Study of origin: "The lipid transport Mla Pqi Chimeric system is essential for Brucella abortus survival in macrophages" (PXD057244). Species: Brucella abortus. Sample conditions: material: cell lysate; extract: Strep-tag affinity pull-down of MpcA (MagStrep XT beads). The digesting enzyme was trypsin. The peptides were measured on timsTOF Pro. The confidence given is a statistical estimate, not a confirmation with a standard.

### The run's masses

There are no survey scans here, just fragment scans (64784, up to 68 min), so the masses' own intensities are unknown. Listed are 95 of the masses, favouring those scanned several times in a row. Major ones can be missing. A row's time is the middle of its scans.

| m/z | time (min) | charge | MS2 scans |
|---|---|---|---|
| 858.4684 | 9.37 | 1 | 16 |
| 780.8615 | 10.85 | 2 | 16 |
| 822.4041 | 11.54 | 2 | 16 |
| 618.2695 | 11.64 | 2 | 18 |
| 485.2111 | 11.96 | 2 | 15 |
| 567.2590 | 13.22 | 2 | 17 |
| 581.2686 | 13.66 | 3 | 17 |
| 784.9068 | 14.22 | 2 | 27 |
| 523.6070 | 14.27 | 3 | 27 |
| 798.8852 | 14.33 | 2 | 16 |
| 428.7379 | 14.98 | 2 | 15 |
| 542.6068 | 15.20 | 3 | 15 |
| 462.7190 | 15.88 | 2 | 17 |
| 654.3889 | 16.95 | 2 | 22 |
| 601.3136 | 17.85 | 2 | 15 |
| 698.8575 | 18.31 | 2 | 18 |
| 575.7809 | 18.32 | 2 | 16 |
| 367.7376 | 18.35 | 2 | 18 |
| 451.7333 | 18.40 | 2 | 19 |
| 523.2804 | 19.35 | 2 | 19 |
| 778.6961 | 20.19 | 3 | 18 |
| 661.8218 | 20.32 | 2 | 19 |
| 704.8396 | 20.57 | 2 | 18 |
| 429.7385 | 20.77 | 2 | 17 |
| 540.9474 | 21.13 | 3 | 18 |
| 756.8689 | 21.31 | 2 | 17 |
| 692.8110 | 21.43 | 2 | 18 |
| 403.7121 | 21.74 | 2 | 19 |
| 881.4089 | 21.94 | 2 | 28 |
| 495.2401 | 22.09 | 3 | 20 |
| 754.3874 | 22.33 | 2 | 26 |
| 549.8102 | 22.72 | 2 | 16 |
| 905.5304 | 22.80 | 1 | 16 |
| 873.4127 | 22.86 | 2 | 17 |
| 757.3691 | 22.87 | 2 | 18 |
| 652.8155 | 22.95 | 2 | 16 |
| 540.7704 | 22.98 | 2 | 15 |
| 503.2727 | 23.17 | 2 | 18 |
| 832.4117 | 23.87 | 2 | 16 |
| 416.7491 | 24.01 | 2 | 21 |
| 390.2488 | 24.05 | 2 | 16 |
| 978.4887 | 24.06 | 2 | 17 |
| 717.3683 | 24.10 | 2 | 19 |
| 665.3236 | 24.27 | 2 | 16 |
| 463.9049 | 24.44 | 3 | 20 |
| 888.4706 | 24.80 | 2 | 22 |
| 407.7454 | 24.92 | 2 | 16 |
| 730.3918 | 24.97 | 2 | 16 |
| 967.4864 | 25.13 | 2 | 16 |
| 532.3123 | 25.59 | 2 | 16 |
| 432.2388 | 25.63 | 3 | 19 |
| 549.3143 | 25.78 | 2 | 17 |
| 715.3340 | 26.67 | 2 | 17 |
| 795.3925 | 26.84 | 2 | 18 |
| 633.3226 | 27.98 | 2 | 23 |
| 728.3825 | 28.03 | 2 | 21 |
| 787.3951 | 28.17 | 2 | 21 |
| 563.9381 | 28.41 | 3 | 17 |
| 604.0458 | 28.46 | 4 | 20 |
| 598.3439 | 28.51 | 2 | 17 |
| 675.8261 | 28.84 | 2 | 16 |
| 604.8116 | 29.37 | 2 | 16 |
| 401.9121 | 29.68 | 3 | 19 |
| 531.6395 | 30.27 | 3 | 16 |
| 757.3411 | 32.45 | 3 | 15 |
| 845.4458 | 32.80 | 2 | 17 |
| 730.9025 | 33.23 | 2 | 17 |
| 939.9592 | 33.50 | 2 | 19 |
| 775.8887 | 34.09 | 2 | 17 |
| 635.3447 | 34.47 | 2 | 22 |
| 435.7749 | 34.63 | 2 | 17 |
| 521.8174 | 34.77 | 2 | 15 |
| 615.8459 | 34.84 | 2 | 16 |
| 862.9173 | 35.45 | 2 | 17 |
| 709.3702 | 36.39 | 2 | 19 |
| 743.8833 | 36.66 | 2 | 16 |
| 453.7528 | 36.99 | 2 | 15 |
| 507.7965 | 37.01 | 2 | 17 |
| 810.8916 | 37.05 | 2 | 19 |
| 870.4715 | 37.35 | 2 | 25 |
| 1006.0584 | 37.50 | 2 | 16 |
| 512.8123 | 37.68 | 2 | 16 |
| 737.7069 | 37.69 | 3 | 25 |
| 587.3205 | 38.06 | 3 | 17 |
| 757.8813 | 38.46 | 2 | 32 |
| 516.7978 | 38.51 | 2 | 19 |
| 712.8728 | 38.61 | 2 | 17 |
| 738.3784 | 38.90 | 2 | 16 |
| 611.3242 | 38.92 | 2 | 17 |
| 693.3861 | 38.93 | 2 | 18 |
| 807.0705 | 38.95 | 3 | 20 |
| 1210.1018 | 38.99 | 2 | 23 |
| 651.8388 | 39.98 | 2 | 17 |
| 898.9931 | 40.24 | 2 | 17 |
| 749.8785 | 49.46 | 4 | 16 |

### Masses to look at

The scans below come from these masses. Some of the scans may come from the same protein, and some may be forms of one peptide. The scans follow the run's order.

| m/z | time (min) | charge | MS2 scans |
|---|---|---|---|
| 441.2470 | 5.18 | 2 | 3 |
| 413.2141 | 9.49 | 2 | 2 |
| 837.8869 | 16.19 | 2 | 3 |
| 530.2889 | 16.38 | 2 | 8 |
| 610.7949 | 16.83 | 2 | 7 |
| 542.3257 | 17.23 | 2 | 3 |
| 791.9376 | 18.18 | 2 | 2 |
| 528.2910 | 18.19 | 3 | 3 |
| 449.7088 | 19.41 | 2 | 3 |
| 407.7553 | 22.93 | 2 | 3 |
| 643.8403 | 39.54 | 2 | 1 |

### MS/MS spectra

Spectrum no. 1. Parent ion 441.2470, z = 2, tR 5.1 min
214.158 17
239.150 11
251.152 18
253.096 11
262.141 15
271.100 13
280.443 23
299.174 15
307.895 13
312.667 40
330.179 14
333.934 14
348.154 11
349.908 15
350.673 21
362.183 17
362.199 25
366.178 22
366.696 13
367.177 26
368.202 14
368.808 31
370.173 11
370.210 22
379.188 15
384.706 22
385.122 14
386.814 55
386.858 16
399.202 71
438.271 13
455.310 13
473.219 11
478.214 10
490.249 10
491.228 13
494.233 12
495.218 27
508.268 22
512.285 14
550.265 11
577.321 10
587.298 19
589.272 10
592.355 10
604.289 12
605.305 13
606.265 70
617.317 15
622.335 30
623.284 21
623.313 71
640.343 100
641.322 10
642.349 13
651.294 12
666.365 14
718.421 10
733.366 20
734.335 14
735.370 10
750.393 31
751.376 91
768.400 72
Peptide: IQQIHDK, probability 0.99
Protein: High-affinity zinc uptake system protein ZnuA (znuA, Q576K1)
Fragment matches: 262.14 (y2), 399.20 (y3), 512.29 (y4), 640.34 (y5), 768.40 (y6), 384.71 (y6^2+), 370.21 (b3), 622.34 (y5-18), 623.31 (y5-17), 750.39 (y6-18), 751.38 (y6-17), 214.16 (a2), 366.18 (IHD internal)

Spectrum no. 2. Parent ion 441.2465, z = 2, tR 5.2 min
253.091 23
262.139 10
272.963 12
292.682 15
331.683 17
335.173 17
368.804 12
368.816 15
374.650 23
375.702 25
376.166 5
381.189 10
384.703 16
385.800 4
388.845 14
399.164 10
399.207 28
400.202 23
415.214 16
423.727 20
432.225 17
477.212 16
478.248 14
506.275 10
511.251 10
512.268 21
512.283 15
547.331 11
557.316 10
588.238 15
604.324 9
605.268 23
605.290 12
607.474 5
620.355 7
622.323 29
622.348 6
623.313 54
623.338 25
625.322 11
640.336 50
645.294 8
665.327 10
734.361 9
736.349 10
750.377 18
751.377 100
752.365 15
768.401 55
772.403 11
The same precursor as scan 1 and at about the same time. Recurring here: that scan's y2, y4, y5, y6 and y6^2+.
Peptide: IQQIHDK, probability 0.98
Protein: High-affinity zinc uptake system protein ZnuA (znuA, Q576K1)
Fragment matches: 262.14 (y2), 512.28 (y4), 640.34 (y5), 768.40 (y6), 384.70 (y6^2+), 620.36 (b5), 381.19 (y3-18), 622.32 (y5-18), 623.31 (y5-17), 750.38 (y6-18), 751.38 (y6-17), 375.70 (y6-18^2+), 253.09 (HD internal)

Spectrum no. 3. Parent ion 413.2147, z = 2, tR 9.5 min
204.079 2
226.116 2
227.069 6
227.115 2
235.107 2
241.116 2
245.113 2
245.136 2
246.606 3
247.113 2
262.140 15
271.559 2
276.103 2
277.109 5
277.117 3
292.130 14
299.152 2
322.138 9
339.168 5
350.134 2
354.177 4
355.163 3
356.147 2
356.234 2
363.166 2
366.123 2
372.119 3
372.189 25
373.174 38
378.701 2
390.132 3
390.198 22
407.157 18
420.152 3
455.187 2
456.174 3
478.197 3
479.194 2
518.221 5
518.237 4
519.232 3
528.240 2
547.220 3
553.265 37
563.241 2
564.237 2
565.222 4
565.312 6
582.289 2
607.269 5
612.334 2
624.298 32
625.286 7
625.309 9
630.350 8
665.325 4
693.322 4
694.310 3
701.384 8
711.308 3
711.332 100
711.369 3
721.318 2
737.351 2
Peptide: no peptide assigned

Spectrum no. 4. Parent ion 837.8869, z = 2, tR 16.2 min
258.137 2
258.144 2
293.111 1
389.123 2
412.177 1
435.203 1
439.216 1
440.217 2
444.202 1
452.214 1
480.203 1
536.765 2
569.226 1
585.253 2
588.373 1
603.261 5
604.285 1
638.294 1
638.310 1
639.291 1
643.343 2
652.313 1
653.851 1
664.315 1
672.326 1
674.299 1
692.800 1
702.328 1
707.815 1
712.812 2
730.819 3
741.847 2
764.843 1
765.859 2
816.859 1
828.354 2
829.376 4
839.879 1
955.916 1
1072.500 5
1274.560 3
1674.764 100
Peptide: TLGESDPEHAAQYEK, probability 0.90
Protein: High-affinity zinc uptake system protein ZnuA (znuA, Q576K1)
Fragment matches: 439.22 (y3), 638.31 (y5), 1072.50 (y9), 536.77 (y9^2+), 1274.56 (y11), 730.82 (y13^2+), 603.26 (b6), 764.84 (b14^2+), 258.14 (y2-18), 585.25 (b6-18), 829.38 (prec-17^2+), 1674.76 (prec)

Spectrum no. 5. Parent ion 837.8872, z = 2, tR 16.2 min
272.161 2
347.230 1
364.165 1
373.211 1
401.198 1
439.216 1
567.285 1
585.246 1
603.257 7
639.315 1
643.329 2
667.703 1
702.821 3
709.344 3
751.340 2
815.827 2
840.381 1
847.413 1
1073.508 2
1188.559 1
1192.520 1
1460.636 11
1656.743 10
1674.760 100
Peptide: TLGESDPEHAAQYEK, probability 0.99
Protein: High-affinity zinc uptake system protein ZnuA (znuA, Q576K1)
Fragment matches: 439.22 (y3), 567.29 (y4), 709.34 (y6), 1460.64 (y13), 272.16 (b3), 401.20 (b4), 603.26 (b6), 585.25 (b6-18)

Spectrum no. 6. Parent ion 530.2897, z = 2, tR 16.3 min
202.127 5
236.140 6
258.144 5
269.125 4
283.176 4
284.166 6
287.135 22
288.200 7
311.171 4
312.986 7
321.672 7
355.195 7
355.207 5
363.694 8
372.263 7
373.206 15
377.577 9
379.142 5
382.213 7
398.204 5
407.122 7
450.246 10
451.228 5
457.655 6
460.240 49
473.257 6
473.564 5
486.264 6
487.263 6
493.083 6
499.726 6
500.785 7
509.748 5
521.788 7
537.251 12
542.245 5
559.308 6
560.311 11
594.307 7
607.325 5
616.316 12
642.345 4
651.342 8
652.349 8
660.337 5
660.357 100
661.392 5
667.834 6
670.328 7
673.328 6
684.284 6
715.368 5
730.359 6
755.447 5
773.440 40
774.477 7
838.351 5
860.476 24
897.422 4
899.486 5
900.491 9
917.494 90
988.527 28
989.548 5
Peptide: AAGSITVSPEK, probability 0.99
Protein: High-affinity zinc uptake system protein ZnuA (znuA, Q576K1)
Fragment matches: 373.21 (y3), 460.24 (y4), 559.31 (y5), 660.36 (y6), 773.44 (y7), 860.48 (y8), 917.49 (y9), 988.53 (y10), 287.14 (b4), 258.14 (y2-18), 355.20 (y3-18), 642.35 (y6-18), 899.49 (y9-18), 450.25 (y9-18^2+), 269.13 (b4-18)

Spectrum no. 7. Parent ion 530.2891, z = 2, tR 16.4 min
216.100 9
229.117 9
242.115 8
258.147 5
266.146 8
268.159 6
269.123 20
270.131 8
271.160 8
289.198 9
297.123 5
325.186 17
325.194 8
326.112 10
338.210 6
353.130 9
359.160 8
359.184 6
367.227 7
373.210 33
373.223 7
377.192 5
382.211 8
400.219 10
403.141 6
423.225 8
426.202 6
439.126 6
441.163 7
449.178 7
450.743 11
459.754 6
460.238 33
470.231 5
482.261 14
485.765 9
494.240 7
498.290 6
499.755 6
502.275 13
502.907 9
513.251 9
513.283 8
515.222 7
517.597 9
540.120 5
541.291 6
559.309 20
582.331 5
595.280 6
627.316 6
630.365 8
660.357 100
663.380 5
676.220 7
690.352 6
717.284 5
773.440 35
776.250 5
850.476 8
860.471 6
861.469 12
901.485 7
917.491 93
The same precursor as scan 6 and at about the same time. Shared peaks include scan 6's y3, y4, y5, y6, y7, y8 and y9.
Peptide: AAGSITVSPEK, probability 0.99
Protein: High-affinity zinc uptake system protein ZnuA (znuA, Q576K1)
Fragment matches: 373.21 (y3), 460.24 (y4), 559.31 (y5), 660.36 (y6), 773.44 (y7), 860.47 (y8), 917.49 (y9), 400.22 (b5), 258.15 (y2-18), 485.77 (y10-18^2+), 269.12 (b4-18), 382.21 (b5-18), 582.33 (b7-18)

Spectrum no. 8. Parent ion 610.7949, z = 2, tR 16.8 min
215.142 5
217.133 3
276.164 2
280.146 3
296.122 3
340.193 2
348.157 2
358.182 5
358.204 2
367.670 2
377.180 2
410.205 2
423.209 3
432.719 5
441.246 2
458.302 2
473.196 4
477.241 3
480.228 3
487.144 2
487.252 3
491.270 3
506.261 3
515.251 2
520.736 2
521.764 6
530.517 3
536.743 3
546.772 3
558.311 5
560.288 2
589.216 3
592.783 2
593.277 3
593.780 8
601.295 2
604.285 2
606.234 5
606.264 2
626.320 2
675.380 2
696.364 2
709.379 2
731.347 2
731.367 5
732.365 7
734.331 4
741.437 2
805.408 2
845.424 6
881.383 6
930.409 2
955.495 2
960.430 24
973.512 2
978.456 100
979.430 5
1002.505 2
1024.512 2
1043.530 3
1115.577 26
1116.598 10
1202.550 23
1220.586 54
Peptide: EIPFKDDKND, probability 0.98
Protein: CcoQ, cytochrome c oxidase, cbb3-type, CcoQ subunit (ccoQ, Q57EZ9)
Fragment matches: 606.23 (y5), 734.33 (y6), 367.67 (y6^2+), 881.38 (y7), 978.46 (y8), 340.19 (b3), 487.25 (b4), 423.21 (b7^2+), 973.51 (b8), 473.20 (y4-18), 589.22 (y5-17), 960.43 (y8-18), 955.50 (b8-18), 215.14 (a2), 1220.59 (prec)

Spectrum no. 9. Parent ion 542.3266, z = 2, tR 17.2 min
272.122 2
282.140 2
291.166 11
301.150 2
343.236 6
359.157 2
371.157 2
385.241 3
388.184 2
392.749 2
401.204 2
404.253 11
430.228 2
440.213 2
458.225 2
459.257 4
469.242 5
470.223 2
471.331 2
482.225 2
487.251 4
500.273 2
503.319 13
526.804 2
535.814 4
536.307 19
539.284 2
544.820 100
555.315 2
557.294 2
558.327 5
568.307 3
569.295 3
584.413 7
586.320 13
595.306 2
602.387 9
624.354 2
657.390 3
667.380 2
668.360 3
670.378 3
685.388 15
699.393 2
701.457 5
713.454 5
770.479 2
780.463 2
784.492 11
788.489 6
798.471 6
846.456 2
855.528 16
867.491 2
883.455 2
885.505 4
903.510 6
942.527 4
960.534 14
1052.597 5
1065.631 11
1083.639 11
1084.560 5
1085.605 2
Peptide: EVAAELKPVK, probability 0.90
Protein: High-affinity zinc uptake system protein ZnuA (znuA, Q576K1)
Fragment matches: 343.24 (y3), 471.33 (y4), 584.41 (y5), 713.45 (y6), 784.49 (y7), 392.75 (y7^2+), 855.53 (y8), 282.14 (b3-18), 482.23 (b5-18), 595.31 (b6-18), 1083.64 (prec)

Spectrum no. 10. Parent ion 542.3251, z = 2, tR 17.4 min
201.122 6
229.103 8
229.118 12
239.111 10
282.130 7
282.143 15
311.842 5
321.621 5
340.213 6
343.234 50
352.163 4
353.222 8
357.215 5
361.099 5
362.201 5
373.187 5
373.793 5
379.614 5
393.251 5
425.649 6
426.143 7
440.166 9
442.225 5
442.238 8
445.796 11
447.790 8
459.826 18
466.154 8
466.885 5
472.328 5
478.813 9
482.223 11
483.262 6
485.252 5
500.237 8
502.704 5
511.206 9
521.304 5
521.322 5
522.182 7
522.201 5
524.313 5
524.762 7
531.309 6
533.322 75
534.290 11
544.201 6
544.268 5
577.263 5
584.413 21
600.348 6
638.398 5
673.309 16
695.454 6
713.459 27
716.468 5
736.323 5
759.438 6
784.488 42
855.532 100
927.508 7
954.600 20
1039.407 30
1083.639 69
The same precursor as scan 9 and at about the same time. Shared peaks include scan 9's y3, y5, y6, y7 and y8.
Peptide: EVAAELKPVK, probability 0.99
Protein: High-affinity zinc uptake system protein ZnuA (znuA, Q576K1)
Fragment matches: 343.23 (y3), 584.41 (y5), 713.46 (y6), 784.49 (y7), 855.53 (y8), 954.60 (y9), 229.12 (b2), 500.24 (b5), 282.14 (b3-18), 482.22 (b5-18), 201.12 (a2), 533.32 (prec-18^2+), 1083.64 (prec)

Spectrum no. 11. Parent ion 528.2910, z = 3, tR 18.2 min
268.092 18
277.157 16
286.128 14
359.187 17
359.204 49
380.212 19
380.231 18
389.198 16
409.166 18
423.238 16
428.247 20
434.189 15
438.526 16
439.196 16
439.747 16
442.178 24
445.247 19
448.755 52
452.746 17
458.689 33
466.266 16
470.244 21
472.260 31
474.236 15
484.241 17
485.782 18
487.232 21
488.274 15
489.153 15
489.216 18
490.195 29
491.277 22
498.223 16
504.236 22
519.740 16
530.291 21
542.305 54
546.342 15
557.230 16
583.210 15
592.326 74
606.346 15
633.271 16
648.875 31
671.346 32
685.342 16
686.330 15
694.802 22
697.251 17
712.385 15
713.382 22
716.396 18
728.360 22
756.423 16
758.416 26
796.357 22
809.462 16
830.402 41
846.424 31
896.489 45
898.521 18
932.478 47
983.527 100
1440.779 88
Against scan 6, the neutral mass is about 523.29 Da heavier. Moved by the same mass: that scan's y3 to 896.49 (y9 here), y4 to 983.53 (y10 here), y9 to 1440.78 (y15 here).
Peptide: AAGSITVSPEKAPGAAR, probability 0.90
Protein: High-affinity zinc uptake system protein ZnuA (znuA, Q576K1)
Fragment matches: 542.31 (y6), 896.49 (y9), 448.76 (y9^2+), 983.53 (y10), 592.33 (y12^2+), 648.88 (y13^2+), 1440.78 (y15), 756.42 (y16^2+), 439.75 (y9-18^2+), 712.39 (y15-17^2+)

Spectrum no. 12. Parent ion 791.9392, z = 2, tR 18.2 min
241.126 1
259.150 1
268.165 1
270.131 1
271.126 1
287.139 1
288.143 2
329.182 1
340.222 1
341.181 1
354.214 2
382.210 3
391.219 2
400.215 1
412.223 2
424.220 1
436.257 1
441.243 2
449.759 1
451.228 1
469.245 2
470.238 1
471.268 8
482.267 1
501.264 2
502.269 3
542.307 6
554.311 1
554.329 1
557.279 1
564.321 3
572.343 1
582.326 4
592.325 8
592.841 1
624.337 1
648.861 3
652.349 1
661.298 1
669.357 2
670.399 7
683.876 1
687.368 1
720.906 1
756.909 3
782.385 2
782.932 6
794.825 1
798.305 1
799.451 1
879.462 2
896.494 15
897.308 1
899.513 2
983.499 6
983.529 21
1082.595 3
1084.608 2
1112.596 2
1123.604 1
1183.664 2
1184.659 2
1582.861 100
The same neutral mass as scan 11, in a different charge state and at about the same time. Shared peaks include that scan's y6, y9, y10, y12^2+ and y13^2+.
Peptide: AAGSITVSPEKAPGAAR, probability 0.90
Protein: High-affinity zinc uptake system protein ZnuA (znuA, Q576K1)
Fragment matches: 471.27 (y5), 542.31 (y6), 670.40 (y7), 799.45 (y8), 896.49 (y9), 983.53 (y10), 1082.60 (y11), 592.33 (y12^2+), 648.86 (y13^2+), 287.14 (b4), 400.22 (b5), 501.26 (b6), 687.37 (b8), 1112.60 (b12), 669.36 (b15^2+), 391.22 (y8-18^2+), 879.46 (y9-17), 683.88 (y14-17^2+), 382.21 (b5-18), 582.33 (b7-18), 782.93 (prec-18^2+), 1582.86 (prec), 329.18 (EKA internal), 354.21 (KAPG internal)

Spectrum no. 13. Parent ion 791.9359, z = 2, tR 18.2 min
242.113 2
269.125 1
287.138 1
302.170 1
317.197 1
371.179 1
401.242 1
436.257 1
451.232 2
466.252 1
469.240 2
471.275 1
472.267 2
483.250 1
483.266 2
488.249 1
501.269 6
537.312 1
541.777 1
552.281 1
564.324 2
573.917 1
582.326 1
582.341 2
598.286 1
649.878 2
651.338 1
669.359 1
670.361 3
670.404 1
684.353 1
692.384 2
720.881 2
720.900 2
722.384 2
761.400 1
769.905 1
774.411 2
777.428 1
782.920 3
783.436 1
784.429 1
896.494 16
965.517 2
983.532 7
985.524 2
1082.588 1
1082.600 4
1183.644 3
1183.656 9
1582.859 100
The same precursor as scan 12 and at about the same time. Recurring here: scan 12's b4, b6, b15^2+, y5, y7, y9, y10 and y11.
Peptide: AAGSITVSPEKAPGAAR, probability 0.99
Protein: High-affinity zinc uptake system protein ZnuA (znuA, Q576K1)
Fragment matches: 317.20 (y3), 471.28 (y5), 670.40 (y7), 896.49 (y9), 983.53 (y10), 1082.60 (y11), 1183.64 (y12), 692.38 (y14^2+), 720.90 (y15^2+), 287.14 (b4), 501.27 (b6), 784.43 (b9), 669.36 (b15^2+), 965.52 (y10-18), 483.27 (y10-18^2+), 269.13 (b4-18), 483.25 (b6-18), 582.33 (b7-18), 782.92 (prec-18^2+), 1582.86 (prec), 401.24 (SITV internal)

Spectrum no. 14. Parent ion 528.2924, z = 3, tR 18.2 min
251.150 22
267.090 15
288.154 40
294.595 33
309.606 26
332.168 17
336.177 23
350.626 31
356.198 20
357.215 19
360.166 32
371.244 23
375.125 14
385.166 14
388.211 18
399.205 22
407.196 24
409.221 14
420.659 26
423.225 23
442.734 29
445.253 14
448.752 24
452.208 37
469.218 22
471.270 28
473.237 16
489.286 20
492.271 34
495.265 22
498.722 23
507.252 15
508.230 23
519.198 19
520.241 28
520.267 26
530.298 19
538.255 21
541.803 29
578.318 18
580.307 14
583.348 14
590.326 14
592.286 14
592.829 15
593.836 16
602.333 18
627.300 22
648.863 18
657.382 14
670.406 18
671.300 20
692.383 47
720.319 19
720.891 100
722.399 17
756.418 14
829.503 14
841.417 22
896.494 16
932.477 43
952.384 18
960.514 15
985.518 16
The same neutral mass as scan 13, at another charge and at about the same time. Recurring here: scan 13's y5, y7, y9, y14^2+ and y15^2+.
Peptide: AAGSITVSPEKAPGAAR, probability 0.99
Protein: High-affinity zinc uptake system protein ZnuA (znuA, Q576K1)
Fragment matches: 471.27 (y5), 670.41 (y7), 896.49 (y9), 448.75 (y9^2+), 492.27 (y10^2+), 541.80 (y11^2+), 648.86 (y13^2+), 692.38 (y14^2+), 720.89 (y15^2+), 756.42 (y16^2+), 288.15 (TVS internal), 580.31 (PEKAPG internal)

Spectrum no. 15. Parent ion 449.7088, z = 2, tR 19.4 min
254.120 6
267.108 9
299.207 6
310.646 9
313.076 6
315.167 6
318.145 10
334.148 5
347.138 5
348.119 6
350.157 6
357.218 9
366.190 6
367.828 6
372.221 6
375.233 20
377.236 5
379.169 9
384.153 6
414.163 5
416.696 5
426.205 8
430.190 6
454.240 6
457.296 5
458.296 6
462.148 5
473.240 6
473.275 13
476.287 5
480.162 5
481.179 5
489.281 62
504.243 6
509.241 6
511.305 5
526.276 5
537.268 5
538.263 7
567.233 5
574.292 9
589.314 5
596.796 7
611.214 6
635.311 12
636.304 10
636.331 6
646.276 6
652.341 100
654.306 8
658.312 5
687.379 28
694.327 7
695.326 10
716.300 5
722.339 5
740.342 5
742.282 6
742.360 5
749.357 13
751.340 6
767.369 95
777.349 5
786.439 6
Peptide: MDYNSLR, probability 0.99
Protein: CcoQ, cytochrome c oxidase, cbb3-type, CcoQ subunit (ccoQ, Q57EZ9)
Fragment matches: 375.23 (y3), 489.28 (y4), 652.34 (y5), 767.37 (y6), 611.21 (b5), 635.31 (y5-17), 749.36 (y6-18), 315.17 (NSL internal)

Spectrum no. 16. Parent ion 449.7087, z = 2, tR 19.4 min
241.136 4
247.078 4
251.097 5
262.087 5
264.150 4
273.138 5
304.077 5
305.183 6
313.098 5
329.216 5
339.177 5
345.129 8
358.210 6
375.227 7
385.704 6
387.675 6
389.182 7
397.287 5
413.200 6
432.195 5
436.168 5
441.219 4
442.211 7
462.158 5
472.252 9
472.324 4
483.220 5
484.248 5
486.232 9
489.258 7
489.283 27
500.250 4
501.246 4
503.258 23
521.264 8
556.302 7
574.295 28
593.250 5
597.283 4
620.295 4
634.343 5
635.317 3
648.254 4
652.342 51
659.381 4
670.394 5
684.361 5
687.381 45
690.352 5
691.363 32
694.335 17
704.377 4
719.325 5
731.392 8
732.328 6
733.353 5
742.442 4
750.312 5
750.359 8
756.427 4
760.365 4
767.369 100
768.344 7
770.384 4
Same precursor as scan 15 and at about the same time. Shared peaks include scan 15's y4, y5 and y6.
Peptide: MDYNSLR, probability 0.95
Protein: CcoQ, cytochrome c oxidase, cbb3-type, CcoQ subunit (ccoQ, Q57EZ9)
Fragment matches: 489.28 (y4), 652.34 (y5), 767.37 (y6), 247.08 (b2), 358.21 (y3-17), 472.25 (y4-17), 635.32 (y5-17)

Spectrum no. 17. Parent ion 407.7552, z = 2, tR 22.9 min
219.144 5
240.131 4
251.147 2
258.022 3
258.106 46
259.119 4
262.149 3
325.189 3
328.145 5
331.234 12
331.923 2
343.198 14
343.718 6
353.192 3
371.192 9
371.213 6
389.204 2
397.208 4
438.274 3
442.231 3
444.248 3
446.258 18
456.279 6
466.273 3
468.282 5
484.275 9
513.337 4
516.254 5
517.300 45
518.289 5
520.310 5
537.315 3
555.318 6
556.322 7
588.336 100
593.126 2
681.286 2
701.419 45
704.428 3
Peptide: ILAADIAK, probability 0.99
Protein: High-affinity zinc uptake system protein ZnuA (znuA, Q576K1)
Fragment matches: 331.23 (y3), 446.26 (y4), 517.30 (y5), 588.34 (y6), 701.42 (y7), 484.28 (b5), 456.28 (a5), 258.11 (AAD internal), 371.19 (LAAD internal)

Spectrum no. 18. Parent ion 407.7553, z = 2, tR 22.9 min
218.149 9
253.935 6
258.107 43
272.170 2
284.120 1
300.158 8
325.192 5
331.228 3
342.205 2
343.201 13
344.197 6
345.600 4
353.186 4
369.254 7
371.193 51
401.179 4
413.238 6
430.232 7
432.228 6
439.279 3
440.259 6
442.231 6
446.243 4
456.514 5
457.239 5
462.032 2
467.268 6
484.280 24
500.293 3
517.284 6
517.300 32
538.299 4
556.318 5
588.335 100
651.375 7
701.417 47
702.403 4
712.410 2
Same precursor as scan 17 and at about the same time. The peaks in common include scan 17's b5, y3, y5, y6 and y7.
Peptide: ILAADIAK, probability 0.99
Protein: High-affinity zinc uptake system protein ZnuA (znuA, Q576K1)
Fragment matches: 218.15 (y2), 331.23 (y3), 517.30 (y5), 588.34 (y6), 701.42 (y7), 369.25 (b4), 484.28 (b5), 342.21 (y7-18^2+), 258.11 (AAD internal), 300.16 (ADI internal), 371.19 (LAAD internal)

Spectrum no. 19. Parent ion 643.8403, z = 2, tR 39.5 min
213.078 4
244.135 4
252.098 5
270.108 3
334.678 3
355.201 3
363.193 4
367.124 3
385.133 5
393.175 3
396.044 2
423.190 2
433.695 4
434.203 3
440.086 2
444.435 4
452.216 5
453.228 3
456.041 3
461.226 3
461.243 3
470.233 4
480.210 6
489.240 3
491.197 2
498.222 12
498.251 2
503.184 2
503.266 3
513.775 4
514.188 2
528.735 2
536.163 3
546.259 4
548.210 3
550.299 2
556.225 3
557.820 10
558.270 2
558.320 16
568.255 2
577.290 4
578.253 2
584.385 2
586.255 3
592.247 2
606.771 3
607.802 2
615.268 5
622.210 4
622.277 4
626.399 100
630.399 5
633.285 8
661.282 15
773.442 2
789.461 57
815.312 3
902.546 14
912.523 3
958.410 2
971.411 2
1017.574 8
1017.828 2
Peptide: DGPDLYPQLIR, probability 0.99
Protein: High-affinity zinc uptake system protein ZnuA (znuA, Q576K1)
Fragment matches: 626.40 (y5), 789.46 (y6), 902.55 (y7), 1017.57 (y8), 557.82 (y9^2+), 270.11 (b3), 385.13 (b4), 498.22 (b5), 661.28 (b6), 252.10 (b3-18), 367.12 (b4-18), 480.21 (b5-18), 633.29 (a6)

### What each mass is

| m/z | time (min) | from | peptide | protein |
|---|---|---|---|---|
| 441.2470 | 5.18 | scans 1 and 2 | IQQIHDK | znuA |
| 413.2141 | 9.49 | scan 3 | unlabelled | - |
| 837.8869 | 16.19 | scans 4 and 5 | TLGESDPEHAAQYEK | znuA |
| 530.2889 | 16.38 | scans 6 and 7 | AAGSITVSPEK | znuA |
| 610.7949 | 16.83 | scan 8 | EIPFKDDKND | ccoQ |
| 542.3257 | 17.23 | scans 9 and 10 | EVAAELKPVK | znuA |
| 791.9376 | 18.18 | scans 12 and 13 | AAGSITVSPEKAPGAAR | znuA |
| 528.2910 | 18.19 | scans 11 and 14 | AAGSITVSPEKAPGAAR | znuA |
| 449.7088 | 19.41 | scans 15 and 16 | MDYNSLR | ccoQ |
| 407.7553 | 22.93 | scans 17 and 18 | ILAADIAK | znuA |
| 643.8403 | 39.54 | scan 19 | DGPDLYPQLIR | znuA |

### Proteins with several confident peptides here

- Scans 1, 2, 4, 5, 6, 7, 9, 10, 11, 12, 13, 14, 17, 18 and 19: 7 peptides of High-affinity zinc uptake system protein ZnuA (znuA, Q576K1). These scans cover residues 178-200, 215-224, 246-269 and 312-322 of its 334 residues.
- Scans 8, 15 and 16: 2 peptides of CcoQ, cytochrome c oxidase, cbb3-type, CcoQ subunit (ccoQ, Q57EZ9). These scans cover residues 1-7 and 43-52 of its 52 residues.